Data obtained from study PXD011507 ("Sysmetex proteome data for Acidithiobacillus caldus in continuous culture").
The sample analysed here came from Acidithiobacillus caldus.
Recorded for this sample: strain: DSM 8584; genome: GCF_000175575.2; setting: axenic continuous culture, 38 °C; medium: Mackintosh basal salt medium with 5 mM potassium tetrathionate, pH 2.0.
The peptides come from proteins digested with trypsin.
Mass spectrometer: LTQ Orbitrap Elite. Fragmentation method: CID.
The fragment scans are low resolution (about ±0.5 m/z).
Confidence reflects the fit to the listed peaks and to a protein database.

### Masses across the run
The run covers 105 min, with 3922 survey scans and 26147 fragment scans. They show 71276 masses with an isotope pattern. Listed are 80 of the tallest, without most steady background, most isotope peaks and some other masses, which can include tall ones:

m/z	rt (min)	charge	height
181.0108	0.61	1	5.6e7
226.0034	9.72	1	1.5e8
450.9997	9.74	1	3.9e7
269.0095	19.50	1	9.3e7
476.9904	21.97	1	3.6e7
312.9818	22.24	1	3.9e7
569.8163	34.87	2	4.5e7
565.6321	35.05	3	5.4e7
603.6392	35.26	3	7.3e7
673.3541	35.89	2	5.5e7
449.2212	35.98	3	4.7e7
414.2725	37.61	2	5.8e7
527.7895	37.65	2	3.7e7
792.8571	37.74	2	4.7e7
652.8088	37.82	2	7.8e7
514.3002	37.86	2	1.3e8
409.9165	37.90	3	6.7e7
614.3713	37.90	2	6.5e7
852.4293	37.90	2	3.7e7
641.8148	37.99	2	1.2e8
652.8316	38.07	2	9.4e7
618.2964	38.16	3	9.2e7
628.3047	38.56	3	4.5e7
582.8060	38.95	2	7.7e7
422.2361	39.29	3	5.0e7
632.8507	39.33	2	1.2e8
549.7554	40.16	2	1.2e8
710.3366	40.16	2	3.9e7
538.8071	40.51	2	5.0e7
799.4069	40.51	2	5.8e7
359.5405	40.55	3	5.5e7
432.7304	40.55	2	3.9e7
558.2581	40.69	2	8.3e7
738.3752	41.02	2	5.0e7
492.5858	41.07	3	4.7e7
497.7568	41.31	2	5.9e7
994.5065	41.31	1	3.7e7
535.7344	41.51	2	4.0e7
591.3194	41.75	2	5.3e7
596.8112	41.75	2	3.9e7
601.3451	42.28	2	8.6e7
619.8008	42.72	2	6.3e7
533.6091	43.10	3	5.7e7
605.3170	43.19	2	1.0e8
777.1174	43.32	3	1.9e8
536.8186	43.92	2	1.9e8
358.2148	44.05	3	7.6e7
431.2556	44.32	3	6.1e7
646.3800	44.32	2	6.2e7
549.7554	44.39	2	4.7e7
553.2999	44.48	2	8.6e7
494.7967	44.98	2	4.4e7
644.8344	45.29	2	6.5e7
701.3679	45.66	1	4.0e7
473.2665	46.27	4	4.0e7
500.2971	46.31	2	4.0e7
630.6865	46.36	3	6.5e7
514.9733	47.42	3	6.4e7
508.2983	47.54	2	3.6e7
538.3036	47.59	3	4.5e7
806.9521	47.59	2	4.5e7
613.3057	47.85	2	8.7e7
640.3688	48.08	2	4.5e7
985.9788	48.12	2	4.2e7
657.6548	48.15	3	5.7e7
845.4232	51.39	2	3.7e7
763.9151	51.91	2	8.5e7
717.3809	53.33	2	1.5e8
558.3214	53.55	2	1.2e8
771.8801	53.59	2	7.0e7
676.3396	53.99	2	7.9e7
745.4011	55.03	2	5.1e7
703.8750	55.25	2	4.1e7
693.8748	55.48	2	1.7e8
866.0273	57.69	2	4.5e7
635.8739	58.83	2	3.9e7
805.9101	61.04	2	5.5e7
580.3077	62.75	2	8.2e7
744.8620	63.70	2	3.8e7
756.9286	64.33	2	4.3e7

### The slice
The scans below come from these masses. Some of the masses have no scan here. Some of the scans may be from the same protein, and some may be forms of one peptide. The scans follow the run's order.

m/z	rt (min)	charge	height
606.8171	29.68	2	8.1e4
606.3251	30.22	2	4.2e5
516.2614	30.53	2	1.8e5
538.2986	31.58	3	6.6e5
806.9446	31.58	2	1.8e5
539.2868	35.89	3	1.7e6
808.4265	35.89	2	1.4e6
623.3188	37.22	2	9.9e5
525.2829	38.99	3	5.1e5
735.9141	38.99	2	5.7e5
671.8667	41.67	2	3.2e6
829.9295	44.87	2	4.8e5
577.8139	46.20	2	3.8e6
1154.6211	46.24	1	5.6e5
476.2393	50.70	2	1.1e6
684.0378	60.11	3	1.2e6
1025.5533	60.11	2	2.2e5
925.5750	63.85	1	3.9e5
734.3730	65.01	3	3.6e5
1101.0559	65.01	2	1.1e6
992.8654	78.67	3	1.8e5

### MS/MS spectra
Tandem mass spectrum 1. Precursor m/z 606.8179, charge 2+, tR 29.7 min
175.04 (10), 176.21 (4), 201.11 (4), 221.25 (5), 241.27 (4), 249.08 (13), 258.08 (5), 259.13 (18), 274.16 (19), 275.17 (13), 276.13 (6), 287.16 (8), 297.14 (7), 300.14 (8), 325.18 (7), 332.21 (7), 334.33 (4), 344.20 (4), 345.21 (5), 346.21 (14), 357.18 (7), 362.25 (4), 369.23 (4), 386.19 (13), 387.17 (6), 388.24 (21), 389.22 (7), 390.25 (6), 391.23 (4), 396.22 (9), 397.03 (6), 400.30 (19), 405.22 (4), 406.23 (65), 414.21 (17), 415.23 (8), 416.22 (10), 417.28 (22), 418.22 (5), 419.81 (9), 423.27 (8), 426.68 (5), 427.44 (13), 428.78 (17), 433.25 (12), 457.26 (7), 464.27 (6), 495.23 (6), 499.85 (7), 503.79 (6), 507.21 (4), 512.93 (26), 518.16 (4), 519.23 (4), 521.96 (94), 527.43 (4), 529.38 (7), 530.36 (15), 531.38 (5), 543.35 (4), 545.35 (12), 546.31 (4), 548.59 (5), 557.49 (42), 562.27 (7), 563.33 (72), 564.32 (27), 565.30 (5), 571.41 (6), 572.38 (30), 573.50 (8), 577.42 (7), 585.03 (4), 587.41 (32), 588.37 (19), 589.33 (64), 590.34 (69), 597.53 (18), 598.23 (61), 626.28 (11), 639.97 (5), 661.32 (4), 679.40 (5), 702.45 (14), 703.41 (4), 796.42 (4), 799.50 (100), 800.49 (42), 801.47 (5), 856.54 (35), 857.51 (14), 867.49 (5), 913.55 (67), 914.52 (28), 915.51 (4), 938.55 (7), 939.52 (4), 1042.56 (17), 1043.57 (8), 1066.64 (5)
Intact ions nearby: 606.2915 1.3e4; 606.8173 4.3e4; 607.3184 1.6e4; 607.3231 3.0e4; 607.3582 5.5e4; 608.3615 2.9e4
Rank 1: VAEGGPN[+0.9840]GLAAGAK (almost certain, 98%)
Protein: DNA-directed RNA polymerase subunit beta (rpoB, A0A1E7YQS2)
What each peak is: 300.14 is b3; 346.21 is y4; 357.18 is b4; 386.19 is a5; 396.22 is b5-H2O; 400.30 is y5-NH3 or y9^2+; 414.21 is b5; 417.28 is y5; 418.22 is y5 isotope; 428.78 is y10^2+; 512.93 is y12-H2O^2+; 521.96 is y12^2+; 530.36 is y6; 531.38 is y6 isotope; 557.49 is y13^2+; 587.41 is y7; 598.23 is p-H2O^2+; 626.28 is b7; 702.45 is y8; 703.41 is y8 isotope; 796.42 is b9; 799.50 is y9; 800.49 is y9 isotope; 856.54 is y10; 857.51 is y10 isotope; 867.49 is b10; 913.55 is y11; 914.52 is y11 isotope; 938.55 is b11; 939.52 is b11 isotope; 1042.56 is y12; 1043.57 is y12 isotope; 1066.64 is b13

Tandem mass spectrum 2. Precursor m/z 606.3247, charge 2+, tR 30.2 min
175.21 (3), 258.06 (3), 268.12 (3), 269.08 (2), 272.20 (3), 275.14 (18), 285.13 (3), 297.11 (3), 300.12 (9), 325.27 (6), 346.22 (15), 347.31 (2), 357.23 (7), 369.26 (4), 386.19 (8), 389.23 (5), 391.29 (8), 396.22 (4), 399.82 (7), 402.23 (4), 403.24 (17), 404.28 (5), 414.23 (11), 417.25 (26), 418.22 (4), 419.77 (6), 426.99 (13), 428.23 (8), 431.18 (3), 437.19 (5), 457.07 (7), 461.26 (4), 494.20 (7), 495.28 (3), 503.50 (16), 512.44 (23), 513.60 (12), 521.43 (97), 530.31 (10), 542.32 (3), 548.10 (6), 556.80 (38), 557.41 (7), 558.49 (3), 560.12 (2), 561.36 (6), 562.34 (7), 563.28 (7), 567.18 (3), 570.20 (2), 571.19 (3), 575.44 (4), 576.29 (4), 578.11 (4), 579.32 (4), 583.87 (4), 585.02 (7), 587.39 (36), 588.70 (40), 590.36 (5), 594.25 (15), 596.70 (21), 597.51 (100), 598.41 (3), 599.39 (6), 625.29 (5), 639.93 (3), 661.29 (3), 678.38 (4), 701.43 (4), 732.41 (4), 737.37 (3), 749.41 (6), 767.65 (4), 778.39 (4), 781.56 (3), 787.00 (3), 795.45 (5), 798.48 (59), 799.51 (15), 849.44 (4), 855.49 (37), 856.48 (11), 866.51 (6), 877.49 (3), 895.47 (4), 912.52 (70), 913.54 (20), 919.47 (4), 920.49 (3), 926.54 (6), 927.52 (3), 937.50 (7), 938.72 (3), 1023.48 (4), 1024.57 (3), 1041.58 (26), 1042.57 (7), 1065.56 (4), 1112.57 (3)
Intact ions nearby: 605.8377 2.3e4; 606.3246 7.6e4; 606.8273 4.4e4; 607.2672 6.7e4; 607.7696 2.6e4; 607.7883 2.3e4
Compared with scan 1, the neutral mass is about 0.99 Da lighter. Shared peaks include that scan's b3, b4, b5, y4, y5, y6 and y7.
Rank 1: VAEGGPNGLAAGAK (almost certain, 99%)
Protein: DNA-directed RNA polymerase subunit beta (rpoB, A0A1E7YQS2)
What each peak is: 272.20 is a3; 275.14 is y3; 300.12 is b3; 346.22 is y4; 357.23 is b4; 386.19 is a5; 396.22 is b5-H2O; 414.23 is b5; 417.25 is y5; 418.22 is y5 isotope; 512.44 is y12-H2O^2+ or y6-H2O; 521.43 is y12^2+; 530.31 is y6; 556.80 is y13^2+; 587.39 is y7; 597.51 is p-H2O^2+; 625.29 is b7; 701.43 is y8; 778.39 is b9-NH3; 795.45 is b9; 798.48 is y9; 799.51 is y9 isotope; 849.44 is b10-NH3; 855.49 is y10; 856.48 is y10 isotope; 866.51 is b10; 895.47 is y11-NH3; 912.52 is y11; 913.54 is y11 isotope; 919.47 is b11-H2O; 937.50 is b11; 1041.58 is y12; 1042.57 is y12 isotope; 1065.56 is b13; 1112.57 is y13

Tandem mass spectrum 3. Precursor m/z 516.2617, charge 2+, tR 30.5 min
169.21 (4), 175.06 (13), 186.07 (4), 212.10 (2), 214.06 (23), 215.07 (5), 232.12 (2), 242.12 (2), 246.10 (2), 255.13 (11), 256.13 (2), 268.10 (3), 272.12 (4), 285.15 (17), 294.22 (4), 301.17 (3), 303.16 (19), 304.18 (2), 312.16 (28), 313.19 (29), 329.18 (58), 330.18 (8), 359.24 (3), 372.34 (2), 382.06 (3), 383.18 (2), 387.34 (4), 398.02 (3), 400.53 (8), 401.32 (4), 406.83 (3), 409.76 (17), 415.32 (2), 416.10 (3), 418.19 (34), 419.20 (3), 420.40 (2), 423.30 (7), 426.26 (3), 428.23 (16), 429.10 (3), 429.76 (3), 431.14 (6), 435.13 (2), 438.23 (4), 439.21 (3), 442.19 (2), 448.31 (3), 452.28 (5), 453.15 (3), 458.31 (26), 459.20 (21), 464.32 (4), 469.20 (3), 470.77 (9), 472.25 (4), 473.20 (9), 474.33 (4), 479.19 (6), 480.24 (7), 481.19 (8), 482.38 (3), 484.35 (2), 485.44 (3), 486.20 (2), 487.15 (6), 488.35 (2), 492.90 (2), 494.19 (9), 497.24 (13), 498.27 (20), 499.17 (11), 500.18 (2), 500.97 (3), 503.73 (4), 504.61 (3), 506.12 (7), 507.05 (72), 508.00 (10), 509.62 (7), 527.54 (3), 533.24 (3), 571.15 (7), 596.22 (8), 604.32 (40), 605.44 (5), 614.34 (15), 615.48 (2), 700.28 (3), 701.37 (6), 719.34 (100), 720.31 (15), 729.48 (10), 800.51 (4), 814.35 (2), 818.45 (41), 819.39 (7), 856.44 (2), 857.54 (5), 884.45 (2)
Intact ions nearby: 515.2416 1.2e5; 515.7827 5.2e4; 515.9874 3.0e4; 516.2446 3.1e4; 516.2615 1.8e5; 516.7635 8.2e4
Rank 1: GGVVDSVDGAR (almost certain, 99%)
Protein: DNA-directed RNA polymerase subunit beta (rpoB, A0A1E7YQS2)
What each peak is: 175.06 is y1; 214.06 is b3; 246.10 is y2; 285.15 is a4 or y3-H2O; 303.16 is y3; 313.19 is b4; 409.76 is y8^2+; 418.19 is y4; 419.20 is y4 isotope; 428.23 is b5; 429.10 is b5 isotope; 497.24 is b6-H2O; 507.05 is p-H2O^2+; 604.32 is y6; 605.44 is y6 isotope; 614.34 is b7; 615.48 is b7 isotope; 719.34 is y7; 720.31 is y7 isotope; 729.48 is b8; 818.45 is y8; 819.39 is y8 isotope

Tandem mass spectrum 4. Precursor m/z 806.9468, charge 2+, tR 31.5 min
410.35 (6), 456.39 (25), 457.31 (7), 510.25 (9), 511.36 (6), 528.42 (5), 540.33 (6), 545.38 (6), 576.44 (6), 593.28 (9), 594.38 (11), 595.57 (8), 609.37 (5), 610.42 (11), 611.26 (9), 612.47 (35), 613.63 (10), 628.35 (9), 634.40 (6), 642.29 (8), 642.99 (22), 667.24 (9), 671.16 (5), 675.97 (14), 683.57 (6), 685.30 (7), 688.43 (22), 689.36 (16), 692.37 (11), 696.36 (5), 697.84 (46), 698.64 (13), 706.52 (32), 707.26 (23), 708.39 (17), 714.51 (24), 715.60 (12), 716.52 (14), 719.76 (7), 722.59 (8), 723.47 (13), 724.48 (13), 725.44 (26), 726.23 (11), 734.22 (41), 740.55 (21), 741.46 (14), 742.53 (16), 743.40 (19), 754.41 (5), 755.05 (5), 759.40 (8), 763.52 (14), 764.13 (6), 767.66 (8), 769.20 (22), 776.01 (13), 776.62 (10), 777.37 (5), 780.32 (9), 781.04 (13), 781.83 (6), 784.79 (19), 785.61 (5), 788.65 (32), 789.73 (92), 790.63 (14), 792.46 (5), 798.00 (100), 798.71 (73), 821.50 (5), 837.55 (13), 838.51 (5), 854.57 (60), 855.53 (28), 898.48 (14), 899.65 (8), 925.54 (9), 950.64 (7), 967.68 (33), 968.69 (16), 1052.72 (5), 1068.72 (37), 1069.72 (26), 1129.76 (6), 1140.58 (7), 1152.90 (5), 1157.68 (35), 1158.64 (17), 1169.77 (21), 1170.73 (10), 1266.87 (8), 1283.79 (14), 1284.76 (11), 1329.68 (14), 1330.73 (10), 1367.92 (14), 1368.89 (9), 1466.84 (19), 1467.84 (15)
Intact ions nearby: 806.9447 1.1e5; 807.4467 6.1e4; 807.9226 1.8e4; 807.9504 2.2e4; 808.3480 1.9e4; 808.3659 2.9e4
Rank 1: SNQNTTLNQRPIVK (almost certain, 99%)
Protein: DNA-directed RNA polymerase subunit beta (rpoB, A0A1E7YQS2)
What each peak is: 456.39 is y4; 457.31 is y4 isotope; 528.42 is b5-NH3; 545.38 is b5; 576.44 is y10-H2O^2+; 594.38 is y5-H2O; 612.47 is y5; 613.63 is y5 isotope; 628.35 is b6-H2O; 706.52 is y12^2+; 722.59 is y6-H2O; 723.47 is y6-NH3; 734.22 is b13^2+; 740.55 is y6; 759.40 is b7; 763.52 is y13^2+; 798.00 is p-H2O^2+; 837.55 is y7-NH3; 838.51 is y7-NH3 isotope; 854.57 is y7; 855.53 is y7 isotope; 950.64 is y8-NH3; 967.68 is y8; 968.69 is y8 isotope; 1068.72 is y9; 1069.72 is y9 isotope; 1140.58 is b10-NH3; 1157.68 is b10; 1158.64 is b10 isotope; 1169.77 is y10; 1170.73 is y10 isotope; 1283.79 is y11; 1284.76 is y11 isotope; 1466.84 is b13; 1467.84 is b13 isotope

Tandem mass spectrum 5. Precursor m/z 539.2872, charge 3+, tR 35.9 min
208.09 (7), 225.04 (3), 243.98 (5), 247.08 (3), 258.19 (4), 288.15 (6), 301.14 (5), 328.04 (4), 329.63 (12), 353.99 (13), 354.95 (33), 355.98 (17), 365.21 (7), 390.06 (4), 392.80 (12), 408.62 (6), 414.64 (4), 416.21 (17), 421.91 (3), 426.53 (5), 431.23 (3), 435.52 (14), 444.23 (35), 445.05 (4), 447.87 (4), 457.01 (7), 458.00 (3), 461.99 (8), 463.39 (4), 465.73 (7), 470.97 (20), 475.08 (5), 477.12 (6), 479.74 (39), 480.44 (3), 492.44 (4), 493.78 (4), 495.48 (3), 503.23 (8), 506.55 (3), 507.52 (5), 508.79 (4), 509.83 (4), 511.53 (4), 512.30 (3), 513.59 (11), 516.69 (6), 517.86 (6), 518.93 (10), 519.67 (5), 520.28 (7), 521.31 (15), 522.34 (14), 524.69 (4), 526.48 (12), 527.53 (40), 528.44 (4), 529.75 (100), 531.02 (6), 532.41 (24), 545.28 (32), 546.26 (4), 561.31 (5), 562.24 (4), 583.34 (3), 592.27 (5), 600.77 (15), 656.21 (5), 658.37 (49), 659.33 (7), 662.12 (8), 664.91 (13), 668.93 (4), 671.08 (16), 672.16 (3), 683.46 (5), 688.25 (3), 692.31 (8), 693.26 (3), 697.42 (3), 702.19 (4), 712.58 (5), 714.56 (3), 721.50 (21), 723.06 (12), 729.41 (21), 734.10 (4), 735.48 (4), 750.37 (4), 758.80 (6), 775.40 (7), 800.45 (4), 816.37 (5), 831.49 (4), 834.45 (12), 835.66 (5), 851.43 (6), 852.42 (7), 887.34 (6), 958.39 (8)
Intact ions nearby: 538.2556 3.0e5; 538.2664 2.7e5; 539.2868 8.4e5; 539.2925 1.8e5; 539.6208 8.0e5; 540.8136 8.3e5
Rank 1: LRSEESNAALEQIR (almost certain, 99%)
Protein: DNA-directed RNA polymerase subunit beta (rpoB, A0A1E7YQS2)
What each peak is: 288.15 is y2; 329.63 is y5^2+; 416.21 is y3; 444.23 is b8^2+; 470.97 is b9-H2O^2+; 479.74 is b9^2+; 527.53 is b10-H2O^2+; 545.28 is y4; 546.26 is y4 isotope; 600.77 is b11^2+; 658.37 is y5; 659.33 is y5 isotope; 664.91 is b12^2+ or y12-H2O^2+; 721.50 is b13^2+; 729.41 is y6; 800.45 is y7; 816.37 is b7; 887.34 is b8; 958.39 is b9

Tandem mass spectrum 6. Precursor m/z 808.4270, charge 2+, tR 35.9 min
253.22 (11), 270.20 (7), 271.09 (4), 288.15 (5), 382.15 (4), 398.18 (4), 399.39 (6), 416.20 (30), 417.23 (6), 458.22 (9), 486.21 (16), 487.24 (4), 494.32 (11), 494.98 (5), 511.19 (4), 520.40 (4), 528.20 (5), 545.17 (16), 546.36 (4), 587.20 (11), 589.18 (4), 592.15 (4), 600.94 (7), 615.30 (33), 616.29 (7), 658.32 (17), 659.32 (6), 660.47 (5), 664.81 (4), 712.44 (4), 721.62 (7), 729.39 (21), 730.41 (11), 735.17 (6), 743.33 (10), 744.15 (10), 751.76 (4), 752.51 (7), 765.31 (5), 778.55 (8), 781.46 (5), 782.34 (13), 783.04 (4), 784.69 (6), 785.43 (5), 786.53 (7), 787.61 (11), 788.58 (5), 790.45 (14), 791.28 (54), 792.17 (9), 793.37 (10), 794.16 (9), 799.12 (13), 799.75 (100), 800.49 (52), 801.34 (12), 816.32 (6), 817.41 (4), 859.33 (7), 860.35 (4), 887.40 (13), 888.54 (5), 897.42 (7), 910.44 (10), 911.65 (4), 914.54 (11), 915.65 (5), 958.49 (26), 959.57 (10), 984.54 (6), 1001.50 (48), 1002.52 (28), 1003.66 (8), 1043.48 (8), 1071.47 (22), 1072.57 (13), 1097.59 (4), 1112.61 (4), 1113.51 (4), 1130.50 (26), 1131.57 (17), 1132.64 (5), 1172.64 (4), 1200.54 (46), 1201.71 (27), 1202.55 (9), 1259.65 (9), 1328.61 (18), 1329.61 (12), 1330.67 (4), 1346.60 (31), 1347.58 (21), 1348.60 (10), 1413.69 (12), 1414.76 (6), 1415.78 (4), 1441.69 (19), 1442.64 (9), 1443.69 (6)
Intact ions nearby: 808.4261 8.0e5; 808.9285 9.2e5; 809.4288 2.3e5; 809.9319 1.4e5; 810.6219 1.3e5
The same neutral mass as scan 5, at another charge and at about the same time. The peaks in common include that scan's b8, b9, y2, y3, y4, y5, y6 and y7.
Rank 1: LRSEESNAALEQIR (almost certain, 99%)
Protein: DNA-directed RNA polymerase subunit beta (rpoB, A0A1E7YQS2)
What each peak is: 253.22 is b2-NH3; 288.15 is y2; 398.18 is y3-H2O; 416.20 is y3; 417.23 is y3 isotope; 458.22 is a4; 486.21 is b4; 487.24 is b4 isotope; 528.20 is y4-NH3; 545.17 is y4; 546.36 is y4 isotope; 587.20 is a5; 615.30 is b5; 616.29 is b5 isotope; 658.32 is y5; 659.32 is y5 isotope; 729.39 is y6; 730.41 is y6 isotope; 799.75 is p-H2O^2+; 800.49 is y7; 801.34 is y7 isotope; 816.32 is b7; 817.41 is b7 isotope; 887.40 is b8; 888.54 is b8 isotope; 897.42 is y8-NH3; 914.54 is y8; 915.65 is y8 isotope; 958.49 is b9; 959.57 is b9 isotope; 984.54 is y9-NH3; 1001.50 is y9; 1002.52 is y9 isotope; 1043.48 is a10; 1071.47 is b10; 1072.57 is b10 isotope; 1112.61 is y10-H2O; 1113.51 is y10-NH3; 1130.50 is y10; 1131.57 is y10 isotope; 1200.54 is b11; 1201.71 is b11 isotope; 1259.65 is y11; 1328.61 is b12; 1346.60 is y12; 1347.58 is y12 isotope; 1413.69 is a13; 1441.69 is b13; 1442.64 is b13 isotope

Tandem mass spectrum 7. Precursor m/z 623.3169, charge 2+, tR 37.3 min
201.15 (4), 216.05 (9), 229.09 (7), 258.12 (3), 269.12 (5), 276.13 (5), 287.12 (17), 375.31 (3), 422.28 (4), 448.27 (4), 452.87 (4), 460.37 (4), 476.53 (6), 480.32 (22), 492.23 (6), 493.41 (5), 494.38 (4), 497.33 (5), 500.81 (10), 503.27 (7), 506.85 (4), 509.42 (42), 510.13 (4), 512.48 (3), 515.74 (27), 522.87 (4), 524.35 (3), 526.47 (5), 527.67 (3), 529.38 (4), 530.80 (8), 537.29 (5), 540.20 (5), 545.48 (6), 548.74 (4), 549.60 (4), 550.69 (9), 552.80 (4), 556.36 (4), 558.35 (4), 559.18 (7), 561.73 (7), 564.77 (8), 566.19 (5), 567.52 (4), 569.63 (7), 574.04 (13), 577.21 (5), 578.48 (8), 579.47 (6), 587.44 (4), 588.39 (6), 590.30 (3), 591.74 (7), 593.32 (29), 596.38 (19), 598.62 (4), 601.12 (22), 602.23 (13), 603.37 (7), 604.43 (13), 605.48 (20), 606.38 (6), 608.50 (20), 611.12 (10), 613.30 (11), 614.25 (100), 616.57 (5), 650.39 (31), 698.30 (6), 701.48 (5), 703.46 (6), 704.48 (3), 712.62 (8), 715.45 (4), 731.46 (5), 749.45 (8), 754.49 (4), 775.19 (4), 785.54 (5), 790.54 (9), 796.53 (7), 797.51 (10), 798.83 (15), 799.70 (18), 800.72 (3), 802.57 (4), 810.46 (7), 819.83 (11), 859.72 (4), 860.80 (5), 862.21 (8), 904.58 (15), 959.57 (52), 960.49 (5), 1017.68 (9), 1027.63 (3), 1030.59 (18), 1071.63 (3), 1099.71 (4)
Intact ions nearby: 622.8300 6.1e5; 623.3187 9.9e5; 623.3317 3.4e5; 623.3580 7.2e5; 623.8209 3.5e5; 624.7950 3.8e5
Rank 1: SQAPLVGTGMER (almost certain, 99%)
Protein: DNA-directed RNA polymerase subunit beta (rpoB, A0A1E7YQS2)
What each peak is: 216.05 is b2; 269.12 is b3-H2O; 287.12 is b3; 480.32 is b5-NH3; 492.23 is y4; 497.33 is b5; 515.74 is y10^2+; 593.32 is y5; 596.38 is b6; 614.25 is p-H2O^2+; 650.39 is y6; 731.46 is y7-H2O; 749.45 is y7; 754.49 is b8; 959.57 is y9; 960.49 is y9 isotope; 1030.59 is y10; 1071.63 is b11

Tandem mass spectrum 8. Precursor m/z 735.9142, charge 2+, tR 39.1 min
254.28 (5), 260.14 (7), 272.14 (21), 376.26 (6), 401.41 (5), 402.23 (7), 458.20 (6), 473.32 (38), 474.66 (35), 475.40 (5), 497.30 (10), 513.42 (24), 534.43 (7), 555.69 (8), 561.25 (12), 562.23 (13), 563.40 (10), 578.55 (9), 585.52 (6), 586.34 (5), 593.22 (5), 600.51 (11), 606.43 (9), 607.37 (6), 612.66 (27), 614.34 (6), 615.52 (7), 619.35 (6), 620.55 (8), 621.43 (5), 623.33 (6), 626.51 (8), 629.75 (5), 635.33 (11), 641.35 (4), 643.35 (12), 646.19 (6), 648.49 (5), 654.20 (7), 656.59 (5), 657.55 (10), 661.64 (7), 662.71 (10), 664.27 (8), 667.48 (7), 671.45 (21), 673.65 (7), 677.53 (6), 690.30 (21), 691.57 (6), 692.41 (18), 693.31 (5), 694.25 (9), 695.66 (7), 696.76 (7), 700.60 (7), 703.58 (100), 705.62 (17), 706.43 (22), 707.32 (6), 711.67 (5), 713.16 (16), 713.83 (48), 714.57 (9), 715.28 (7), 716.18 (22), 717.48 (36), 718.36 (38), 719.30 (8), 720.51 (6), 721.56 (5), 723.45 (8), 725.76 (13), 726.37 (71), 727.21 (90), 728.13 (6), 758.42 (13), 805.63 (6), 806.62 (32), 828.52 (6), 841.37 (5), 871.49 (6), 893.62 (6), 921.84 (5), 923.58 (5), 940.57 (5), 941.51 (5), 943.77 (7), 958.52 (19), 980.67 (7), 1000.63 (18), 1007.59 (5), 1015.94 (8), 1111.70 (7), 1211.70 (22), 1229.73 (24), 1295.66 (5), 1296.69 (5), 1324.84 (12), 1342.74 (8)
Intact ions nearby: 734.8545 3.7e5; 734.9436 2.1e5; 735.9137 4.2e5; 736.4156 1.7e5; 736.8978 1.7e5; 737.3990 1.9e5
Rank 1: KLTQGDDLSPGVLK (almost certain, 99%)
Protein: DNA-directed RNA polymerase subunit beta (rpoB, A0A1E7YQS2)
What each peak is: 260.14 is y2; 513.42 is y5; 600.51 is y6; 606.43 is b12^2+ or y12-H2O^2+; 626.51 is b6-NH3; 643.35 is b6; 727.21 is p-H2O^2+; 758.42 is b7; 828.52 is y8; 871.49 is b8; 940.57 is b9-H2O; 958.52 is b9; 1000.63 is y10; 1111.70 is y11-NH3; 1211.70 is b12; 1229.73 is y12; 1324.84 is b13; 1342.74 is y13

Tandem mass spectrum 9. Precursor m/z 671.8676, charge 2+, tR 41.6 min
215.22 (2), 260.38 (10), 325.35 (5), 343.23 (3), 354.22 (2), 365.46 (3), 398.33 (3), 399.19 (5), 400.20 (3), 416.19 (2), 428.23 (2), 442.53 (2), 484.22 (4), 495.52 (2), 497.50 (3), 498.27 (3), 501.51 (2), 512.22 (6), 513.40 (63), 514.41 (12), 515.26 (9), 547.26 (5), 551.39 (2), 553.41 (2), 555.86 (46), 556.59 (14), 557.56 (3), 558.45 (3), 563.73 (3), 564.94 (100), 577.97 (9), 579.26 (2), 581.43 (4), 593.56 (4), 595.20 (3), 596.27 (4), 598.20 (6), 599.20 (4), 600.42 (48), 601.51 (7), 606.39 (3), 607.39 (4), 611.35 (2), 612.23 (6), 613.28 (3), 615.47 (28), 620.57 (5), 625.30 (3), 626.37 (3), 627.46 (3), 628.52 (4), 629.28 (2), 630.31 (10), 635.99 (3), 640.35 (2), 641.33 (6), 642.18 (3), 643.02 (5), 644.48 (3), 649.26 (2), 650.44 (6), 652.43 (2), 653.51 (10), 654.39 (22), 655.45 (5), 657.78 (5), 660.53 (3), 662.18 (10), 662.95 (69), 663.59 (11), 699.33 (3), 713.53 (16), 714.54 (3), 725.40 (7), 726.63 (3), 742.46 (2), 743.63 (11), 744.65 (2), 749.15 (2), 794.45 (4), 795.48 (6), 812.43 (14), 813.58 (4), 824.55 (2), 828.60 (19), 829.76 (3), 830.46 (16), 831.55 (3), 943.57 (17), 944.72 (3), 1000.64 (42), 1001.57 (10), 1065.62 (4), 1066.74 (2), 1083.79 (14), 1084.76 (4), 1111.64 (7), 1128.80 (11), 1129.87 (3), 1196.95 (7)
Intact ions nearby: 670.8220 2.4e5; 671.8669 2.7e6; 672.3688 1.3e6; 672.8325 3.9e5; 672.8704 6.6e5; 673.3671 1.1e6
Against scan 8, the neutral mass is about 128.09 Da lighter. The peaks in common include that scan's y2, y5, y6, y8 and y10. Moved by the same mass: scan 8's b7 to 630.31 (b6 here), b9 to 830.46 (b8 here).
Rank 1: LTQGDDLSPGVLK (almost certain, 99%)
Protein: DNA-directed RNA polymerase subunit beta (rpoB, A0A1E7YQS2)
What each peak is: 215.22 is b2; 260.38 is y2; 325.35 is b3-H2O; 343.23 is b3; 398.33 is y4-H2O; 498.27 is b5-NH3; 513.40 is y5; 514.41 is y5 isotope; 555.86 is y11-H2O^2+; 564.94 is y11^2+; 600.42 is y6; 601.51 is y6 isotope; 615.47 is y12^2+; 630.31 is b6; 662.95 is p-H2O^2+; 713.53 is y7; 714.54 is y7 isotope; 725.40 is b7-H2O; 812.43 is b8-H2O; 828.60 is y8; 829.76 is y8 isotope; 830.46 is b8; 831.55 is b8 isotope; 943.57 is y9; 944.72 is y9 isotope; 1000.64 is y10; 1001.57 is y10 isotope; 1065.62 is b11-H2O; 1111.64 is y11-NH3; 1128.80 is y11; 1129.87 is y11 isotope

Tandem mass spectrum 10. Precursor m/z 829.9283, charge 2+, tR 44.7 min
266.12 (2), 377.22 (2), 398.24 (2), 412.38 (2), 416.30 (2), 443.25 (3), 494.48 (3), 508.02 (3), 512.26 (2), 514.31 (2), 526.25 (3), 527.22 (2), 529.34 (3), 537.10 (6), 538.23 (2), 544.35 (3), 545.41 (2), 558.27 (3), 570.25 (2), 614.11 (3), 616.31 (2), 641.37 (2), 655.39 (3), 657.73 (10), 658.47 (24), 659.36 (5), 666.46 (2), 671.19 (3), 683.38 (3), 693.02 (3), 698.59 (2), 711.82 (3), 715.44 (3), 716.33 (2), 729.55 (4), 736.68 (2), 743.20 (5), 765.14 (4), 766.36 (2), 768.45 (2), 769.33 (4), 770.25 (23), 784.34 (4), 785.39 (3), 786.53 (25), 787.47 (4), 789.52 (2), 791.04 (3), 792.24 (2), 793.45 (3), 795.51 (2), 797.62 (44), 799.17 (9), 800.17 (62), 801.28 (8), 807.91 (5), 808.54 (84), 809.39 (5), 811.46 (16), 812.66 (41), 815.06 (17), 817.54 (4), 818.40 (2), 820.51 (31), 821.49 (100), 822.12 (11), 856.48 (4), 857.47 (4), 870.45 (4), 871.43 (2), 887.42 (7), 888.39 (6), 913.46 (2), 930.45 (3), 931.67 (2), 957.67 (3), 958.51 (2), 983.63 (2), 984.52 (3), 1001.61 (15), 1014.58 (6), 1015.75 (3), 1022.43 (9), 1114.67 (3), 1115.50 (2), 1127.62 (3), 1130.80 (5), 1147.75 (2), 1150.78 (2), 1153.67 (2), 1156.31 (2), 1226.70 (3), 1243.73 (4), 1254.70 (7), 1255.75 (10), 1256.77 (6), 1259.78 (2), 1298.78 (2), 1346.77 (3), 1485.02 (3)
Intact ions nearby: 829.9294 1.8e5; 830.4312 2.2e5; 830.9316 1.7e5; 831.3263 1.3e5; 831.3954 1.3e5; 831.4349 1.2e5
Compared with scan 5, the neutral mass is about 43.00 Da heavier. Recurring here: that scan's y3, y6 and y7. Moved by the same mass: scan 5's b8 to 930.45.
Rank 1: [+43.0058]-LRSEESNAALEQIR (more likely than not, 80%)
Protein: DNA-directed RNA polymerase subunit beta (rpoB, A0A1E7YQS2), if the peptide is right
What each peak is: 398.24 is y3-H2O; 416.30 is y3; 512.26 is b4-NH3; 529.34 is b4; 658.47 is y5 or b5; 729.55 is y6; 800.17 is y7; 801.28 is y7 isotope; 820.51 is p-H2O^2+; 913.46 is b8-NH3; 930.45 is b8; 1001.61 is y9 or b9; 1114.67 is b10; 1115.50 is b10 isotope; 1226.70 is b11-NH3; 1243.73 is b11; 1346.77 is y12

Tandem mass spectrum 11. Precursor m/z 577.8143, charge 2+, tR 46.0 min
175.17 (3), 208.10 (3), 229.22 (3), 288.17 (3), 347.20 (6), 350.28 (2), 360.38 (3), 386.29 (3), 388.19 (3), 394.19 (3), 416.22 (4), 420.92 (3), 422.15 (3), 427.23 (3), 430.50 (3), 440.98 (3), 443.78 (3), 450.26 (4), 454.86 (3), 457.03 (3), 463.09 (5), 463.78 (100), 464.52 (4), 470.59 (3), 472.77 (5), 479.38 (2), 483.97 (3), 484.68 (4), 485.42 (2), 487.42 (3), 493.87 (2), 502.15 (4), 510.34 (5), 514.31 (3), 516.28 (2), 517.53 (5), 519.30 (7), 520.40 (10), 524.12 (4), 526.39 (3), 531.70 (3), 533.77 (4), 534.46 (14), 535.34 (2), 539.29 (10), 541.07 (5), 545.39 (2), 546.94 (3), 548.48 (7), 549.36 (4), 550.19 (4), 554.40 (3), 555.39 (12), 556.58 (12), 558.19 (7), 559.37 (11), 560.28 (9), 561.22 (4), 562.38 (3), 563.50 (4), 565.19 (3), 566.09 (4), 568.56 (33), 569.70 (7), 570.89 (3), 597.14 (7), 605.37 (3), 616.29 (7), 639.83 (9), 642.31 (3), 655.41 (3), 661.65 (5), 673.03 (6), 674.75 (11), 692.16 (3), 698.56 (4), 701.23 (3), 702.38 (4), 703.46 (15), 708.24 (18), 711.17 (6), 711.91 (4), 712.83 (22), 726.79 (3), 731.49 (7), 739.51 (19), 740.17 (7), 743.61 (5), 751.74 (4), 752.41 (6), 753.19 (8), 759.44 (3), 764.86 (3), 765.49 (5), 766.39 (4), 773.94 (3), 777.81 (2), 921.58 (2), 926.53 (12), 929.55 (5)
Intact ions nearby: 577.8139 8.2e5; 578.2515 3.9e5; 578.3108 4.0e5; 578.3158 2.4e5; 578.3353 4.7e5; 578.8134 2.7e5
Rank 1: DIPNVAEGALR (highly likely, 95%)
Protein: DNA-directed RNA polymerase subunit beta (rpoB, A0A1E7YQS2)
What each peak is: 175.17 is y1; 229.22 is b2; 288.17 is y2; 416.22 is y4; 422.15 is b4-H2O; 463.78 is y9^2+; 520.40 is y10^2+; 539.29 is b5; 545.39 is y5; 568.56 is p-H2O^2+; 616.29 is y6; 739.51 is b7; 926.53 is y9

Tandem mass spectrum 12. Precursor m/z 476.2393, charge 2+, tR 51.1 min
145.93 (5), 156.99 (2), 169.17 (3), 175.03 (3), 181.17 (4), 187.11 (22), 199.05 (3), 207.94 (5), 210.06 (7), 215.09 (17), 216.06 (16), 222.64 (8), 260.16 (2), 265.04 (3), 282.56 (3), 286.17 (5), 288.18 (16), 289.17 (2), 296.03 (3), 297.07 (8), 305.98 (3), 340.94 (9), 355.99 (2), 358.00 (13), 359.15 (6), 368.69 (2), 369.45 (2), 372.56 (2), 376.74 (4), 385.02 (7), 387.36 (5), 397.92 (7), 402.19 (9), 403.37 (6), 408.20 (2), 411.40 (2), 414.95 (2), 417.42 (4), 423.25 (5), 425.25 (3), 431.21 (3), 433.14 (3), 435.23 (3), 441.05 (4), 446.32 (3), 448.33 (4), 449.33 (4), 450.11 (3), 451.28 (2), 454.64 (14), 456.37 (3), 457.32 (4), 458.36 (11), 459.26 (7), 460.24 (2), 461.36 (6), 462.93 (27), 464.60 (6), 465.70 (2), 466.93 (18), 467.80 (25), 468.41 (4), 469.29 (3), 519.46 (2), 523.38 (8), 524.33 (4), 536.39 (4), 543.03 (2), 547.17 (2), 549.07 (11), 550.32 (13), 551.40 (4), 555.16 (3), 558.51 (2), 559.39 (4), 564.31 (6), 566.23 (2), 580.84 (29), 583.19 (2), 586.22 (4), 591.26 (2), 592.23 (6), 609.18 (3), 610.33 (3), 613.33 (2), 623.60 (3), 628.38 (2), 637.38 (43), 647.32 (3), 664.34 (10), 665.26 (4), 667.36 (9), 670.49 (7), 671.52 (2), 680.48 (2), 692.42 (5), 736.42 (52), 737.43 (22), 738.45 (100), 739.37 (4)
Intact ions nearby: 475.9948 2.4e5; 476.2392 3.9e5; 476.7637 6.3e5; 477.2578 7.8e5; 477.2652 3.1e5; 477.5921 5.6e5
Rank 1: SQWFDIR (almost certain, 99%)
Protein: DNA-directed RNA polymerase subunit beta (rpoB, A0A1E7YQS2)
What each peak is: 175.03 is y1; 199.05 is b2-NH3; 216.06 is b2; 288.18 is y2; 402.19 is b3; 550.32 is y4; 551.40 is y4 isotope; 664.34 is b5; 665.26 is b5 isotope; 736.42 is y5; 737.43 is y5 isotope

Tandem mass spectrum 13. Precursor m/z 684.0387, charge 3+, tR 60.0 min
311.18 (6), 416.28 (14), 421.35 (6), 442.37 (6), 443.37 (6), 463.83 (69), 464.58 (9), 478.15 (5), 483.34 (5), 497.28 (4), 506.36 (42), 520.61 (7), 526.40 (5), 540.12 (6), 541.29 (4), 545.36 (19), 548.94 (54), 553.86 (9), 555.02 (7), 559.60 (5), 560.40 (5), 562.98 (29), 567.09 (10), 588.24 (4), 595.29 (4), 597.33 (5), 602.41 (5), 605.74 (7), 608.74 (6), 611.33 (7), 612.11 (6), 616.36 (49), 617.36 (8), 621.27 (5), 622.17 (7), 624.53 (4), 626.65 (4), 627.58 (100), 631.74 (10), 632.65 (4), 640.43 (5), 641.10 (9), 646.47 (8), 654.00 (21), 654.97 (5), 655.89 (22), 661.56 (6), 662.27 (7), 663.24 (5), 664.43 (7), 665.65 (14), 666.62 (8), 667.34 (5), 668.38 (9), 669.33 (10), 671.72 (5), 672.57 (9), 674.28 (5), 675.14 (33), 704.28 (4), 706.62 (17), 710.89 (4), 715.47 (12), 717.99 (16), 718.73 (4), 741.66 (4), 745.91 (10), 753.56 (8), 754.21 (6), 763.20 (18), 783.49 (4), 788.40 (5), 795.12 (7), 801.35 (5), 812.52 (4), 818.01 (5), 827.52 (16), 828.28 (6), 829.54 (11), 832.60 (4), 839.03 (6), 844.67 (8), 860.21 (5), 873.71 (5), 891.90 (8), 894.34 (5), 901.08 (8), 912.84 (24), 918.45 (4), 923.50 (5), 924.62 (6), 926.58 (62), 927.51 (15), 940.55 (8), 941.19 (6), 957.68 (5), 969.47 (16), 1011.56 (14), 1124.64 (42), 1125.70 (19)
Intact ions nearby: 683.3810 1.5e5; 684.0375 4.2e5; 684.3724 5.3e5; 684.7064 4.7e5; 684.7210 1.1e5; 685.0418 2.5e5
Compared with scan 11, this peptide measures about 895.48 Da heavier. Recurring here: that scan's y4, y5, y6, y9 and y9^2+. Shifted by that mass: that scan's b2 to 1124.64 (b10 here).
Rank 1: LGPEEITRDIPNVAEGALR (almost certain, 99%)
Protein: DNA-directed RNA polymerase subunit beta (rpoB, A0A1E7YQS2)
What each peak is: 416.28 is y4; 463.83 is y9^2+; 506.36 is b9^2+; 545.36 is y5; 553.86 is b10-H2O^2+; 562.98 is b10^2+; 616.36 is y6; 617.36 is y6 isotope; 627.58 is y17^3+; 646.47 is y18^3+; 655.89 is y12^2+; 668.38 is b12^2+; 706.62 is y13^2+; 715.47 is y7; 717.99 is b13^2+; 763.20 is y14^2+; 812.52 is y8-NH3; 818.01 is b15^2+; 827.52 is y15^2+; 829.54 is y8; 891.90 is y16^2+; 926.58 is y9; 927.51 is y9 isotope; 940.55 is y17^2+; 969.47 is y18^2+; 1011.56 is b9; 1124.64 is b10; 1125.70 is b10 isotope

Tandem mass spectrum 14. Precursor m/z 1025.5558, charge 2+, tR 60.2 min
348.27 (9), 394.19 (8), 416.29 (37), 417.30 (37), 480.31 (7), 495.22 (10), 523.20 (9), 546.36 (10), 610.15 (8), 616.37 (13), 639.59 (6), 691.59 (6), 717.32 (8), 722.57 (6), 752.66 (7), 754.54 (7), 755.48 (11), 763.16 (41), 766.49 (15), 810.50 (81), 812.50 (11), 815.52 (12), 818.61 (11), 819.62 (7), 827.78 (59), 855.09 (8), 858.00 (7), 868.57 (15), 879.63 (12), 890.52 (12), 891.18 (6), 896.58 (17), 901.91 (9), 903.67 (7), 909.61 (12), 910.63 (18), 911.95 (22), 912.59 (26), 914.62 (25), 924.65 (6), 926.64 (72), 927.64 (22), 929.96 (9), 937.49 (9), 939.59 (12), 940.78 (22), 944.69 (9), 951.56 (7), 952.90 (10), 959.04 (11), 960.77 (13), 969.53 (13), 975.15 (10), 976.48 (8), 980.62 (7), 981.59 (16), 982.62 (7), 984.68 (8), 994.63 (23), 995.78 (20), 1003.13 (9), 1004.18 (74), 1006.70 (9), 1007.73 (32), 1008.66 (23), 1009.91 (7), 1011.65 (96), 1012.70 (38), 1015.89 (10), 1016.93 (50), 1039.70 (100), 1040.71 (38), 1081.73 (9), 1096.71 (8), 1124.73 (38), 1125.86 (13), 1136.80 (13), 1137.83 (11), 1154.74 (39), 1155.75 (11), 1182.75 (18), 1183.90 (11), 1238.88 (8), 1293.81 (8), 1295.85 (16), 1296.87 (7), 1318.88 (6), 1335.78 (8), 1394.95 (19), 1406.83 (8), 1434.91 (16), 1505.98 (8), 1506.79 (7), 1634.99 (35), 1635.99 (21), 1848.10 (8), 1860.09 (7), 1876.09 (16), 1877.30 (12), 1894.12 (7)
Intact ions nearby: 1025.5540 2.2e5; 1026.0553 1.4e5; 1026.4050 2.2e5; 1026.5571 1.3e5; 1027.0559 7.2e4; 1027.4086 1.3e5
Same neutral mass as scan 13, at another charge and at about the same time. Recurring here: that scan's b9, b10, y4, y6, y9, y14^2+, y15^2+ and y17^2+.
Rank 1: LGPEEITRDIPNVAEGALR (almost certain, 99%)
Protein: DNA-directed RNA polymerase subunit beta (rpoB, A0A1E7YQS2)
What each peak is: 416.29 is y4; 616.37 is y6; 639.59 is b6; 722.57 is b7-H2O; 763.16 is y14^2+; 812.50 is y8-NH3; 827.78 is y15^2+; 868.57 is a8; 879.63 is b8-NH3; 896.58 is b8; 909.61 is y9-NH3; 926.64 is y9; 927.64 is y9 isotope; 940.78 is y17^2+; 994.63 is b9-NH3; 1011.65 is b9; 1012.70 is b9 isotope; 1016.93 is p-H2O^2+; 1039.70 is y10; 1040.71 is y10 isotope; 1096.71 is a10; 1124.73 is b10; 1125.86 is b10 isotope; 1154.74 is y11; 1155.75 is y11 isotope; 1293.81 is y12-NH3; 1318.88 is b12-NH3; 1335.78 is b12; 1434.91 is b13; 1505.98 is b14; 1506.79 is b14 isotope; 1634.99 is b15; 1848.10 is a18; 1876.09 is b18

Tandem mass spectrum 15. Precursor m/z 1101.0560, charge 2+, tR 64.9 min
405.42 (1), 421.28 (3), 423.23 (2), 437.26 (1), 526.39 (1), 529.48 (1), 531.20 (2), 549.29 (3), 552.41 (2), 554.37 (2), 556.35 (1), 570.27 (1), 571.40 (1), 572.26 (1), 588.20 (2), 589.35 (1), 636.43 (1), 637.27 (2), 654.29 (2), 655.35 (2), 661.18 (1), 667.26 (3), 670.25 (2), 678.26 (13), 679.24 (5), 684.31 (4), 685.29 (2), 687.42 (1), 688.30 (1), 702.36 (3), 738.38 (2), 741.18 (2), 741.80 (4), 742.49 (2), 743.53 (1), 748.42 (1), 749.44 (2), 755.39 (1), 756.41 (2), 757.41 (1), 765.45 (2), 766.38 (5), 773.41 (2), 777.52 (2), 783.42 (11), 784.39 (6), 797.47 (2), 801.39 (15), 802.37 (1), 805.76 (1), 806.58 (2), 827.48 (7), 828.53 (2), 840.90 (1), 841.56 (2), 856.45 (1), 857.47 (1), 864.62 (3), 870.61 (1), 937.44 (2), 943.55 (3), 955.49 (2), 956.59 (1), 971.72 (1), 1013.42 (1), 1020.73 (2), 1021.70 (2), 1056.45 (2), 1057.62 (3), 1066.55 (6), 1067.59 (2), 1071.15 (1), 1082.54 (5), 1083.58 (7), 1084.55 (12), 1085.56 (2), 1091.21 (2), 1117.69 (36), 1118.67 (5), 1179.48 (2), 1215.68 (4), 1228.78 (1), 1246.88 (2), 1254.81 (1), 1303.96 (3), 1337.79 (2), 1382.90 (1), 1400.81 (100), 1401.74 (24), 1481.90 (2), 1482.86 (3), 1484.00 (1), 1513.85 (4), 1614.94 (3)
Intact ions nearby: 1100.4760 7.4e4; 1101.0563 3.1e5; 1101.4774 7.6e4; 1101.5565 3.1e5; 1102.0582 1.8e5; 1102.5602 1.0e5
Rank 1: VNDEETLPGEPGVDIYNLVK (almost certain, 99%)
Protein: DNA-directed RNA polymerase subunit beta (rpoB, A0A1E7YQS2)
What each peak is: 670.25 is b6-H2O; 783.42 is b7-H2O; 801.39 is b7; 802.37 is b7 isotope; 864.62 is y7; 955.49 is b9; 956.59 is b9 isotope; 1020.73 is y9; 1021.70 is y9 isotope; 1066.55 is b10-H2O; 1084.55 is b10; 1085.56 is b10 isotope; 1117.69 is y10; 1118.67 is y10 isotope; 1400.81 is y13; 1401.74 is y13 isotope; 1513.85 is y14; 1614.94 is y15

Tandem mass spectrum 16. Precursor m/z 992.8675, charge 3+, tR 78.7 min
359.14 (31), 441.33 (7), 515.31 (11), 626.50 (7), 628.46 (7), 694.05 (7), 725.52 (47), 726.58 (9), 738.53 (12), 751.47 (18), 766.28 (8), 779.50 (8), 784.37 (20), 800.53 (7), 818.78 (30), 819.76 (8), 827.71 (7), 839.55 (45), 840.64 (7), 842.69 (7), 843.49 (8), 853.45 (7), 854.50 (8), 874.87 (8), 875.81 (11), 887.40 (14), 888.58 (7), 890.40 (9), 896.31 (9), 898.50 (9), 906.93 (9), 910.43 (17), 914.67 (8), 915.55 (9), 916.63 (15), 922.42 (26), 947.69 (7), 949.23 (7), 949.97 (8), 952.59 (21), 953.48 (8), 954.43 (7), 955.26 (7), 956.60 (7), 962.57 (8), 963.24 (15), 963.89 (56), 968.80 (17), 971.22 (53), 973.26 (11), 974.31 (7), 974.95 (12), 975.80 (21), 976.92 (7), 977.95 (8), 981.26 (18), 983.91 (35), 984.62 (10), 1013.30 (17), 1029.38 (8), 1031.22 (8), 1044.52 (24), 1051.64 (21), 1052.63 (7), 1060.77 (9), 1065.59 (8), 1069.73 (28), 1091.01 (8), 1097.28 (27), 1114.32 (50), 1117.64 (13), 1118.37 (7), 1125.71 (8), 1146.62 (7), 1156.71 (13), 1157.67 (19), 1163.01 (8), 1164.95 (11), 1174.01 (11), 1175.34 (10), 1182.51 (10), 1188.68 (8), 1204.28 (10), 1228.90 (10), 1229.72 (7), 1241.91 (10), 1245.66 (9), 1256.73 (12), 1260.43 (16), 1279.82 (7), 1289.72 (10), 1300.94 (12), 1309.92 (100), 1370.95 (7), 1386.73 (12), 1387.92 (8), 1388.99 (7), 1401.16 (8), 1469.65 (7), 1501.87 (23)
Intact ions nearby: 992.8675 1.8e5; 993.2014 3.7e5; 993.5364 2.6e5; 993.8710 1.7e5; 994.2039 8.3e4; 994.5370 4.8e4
Rank 1: IVPVEDMPYLADGTPVDIVLNPLGVPSR (almost certain, 99%)
Protein: DNA-directed RNA polymerase subunit beta (rpoB, A0A1E7YQS2)
What each peak is: 359.14 is y3; 515.31 is y5; 628.46 is y6; 725.52 is y7; 726.58 is y7 isotope; 738.53 is y14^2+; 751.47 is b14^2+; 784.37 is b7; 839.55 is y8; 853.45 is a8; 906.93 is b17^2+; 910.43 is y18^2+; 952.59 is y9; 953.48 is y9 isotope; 963.89 is b18^2+; 1013.30 is b19^2+; 1044.52 is b9; 1051.64 is y10; 1052.63 is y10 isotope; 1060.77 is b20-H2O^2+; 1069.73 is b20^2+; 1097.28 is y21^2+; 1117.64 is b21-H2O^2+; 1157.67 is b10; 1163.01 is y22^2+; 1164.95 is y11; 1175.34 is b22^2+; 1260.43 is b24^2+; 1279.82 is y12; 1300.94 is b25-H2O^2+; 1309.92 is b25^2+; 1501.87 is b14

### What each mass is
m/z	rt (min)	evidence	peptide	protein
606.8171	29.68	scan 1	VAEGGPN[+0.9840]GLAAGAK	rpoB
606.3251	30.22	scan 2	VAEGGPNGLAAGAK	rpoB
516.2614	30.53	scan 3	GGVVDSVDGAR	rpoB
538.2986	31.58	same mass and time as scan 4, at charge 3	SNQNTTLNQRPIVK	rpoB
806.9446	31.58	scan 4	SNQNTTLNQRPIVK	rpoB
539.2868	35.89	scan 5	LRSEESNAALEQIR	rpoB
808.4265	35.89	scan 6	LRSEESNAALEQIR	rpoB
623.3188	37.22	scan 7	SQAPLVGTGMER	rpoB
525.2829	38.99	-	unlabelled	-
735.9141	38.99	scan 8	KLTQGDDLSPGVLK	rpoB
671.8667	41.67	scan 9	LTQGDDLSPGVLK	rpoB
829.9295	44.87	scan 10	[+43.0058]-LRSEESNAALEQIR (uncertain)	rpoB, if the peptide is right
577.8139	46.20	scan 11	DIPNVAEGALR	rpoB
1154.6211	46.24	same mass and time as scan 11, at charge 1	DIPNVAEGALR	rpoB
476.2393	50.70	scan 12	SQWFDIR	rpoB
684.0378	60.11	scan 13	LGPEEITRDIPNVAEGALR	rpoB
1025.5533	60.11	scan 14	LGPEEITRDIPNVAEGALR	rpoB
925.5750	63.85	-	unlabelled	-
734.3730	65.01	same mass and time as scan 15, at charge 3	VNDEETLPGEPGVDIYNLVK	rpoB
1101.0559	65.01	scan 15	VNDEETLPGEPGVDIYNLVK	rpoB
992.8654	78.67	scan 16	IVPVEDMPYLADGTPVDIVLNPLGVPSR	rpoB

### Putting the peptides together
- Scans 1, 2, 3, 4, 5, 6, 7, 8, 9, 11, 12, 13, 14, 15 and 16: 12 peptides of DNA-directed RNA polymerase subunit beta (rpoB, A0A1E7YQS2). These scans cover residues 704-715, 730-740, 745-764, 768-781, 854-872, 992-1005, 1017-1037, 1057-1070 and 1101-1128 of its 1362 residues. Scan 10 may belong here too.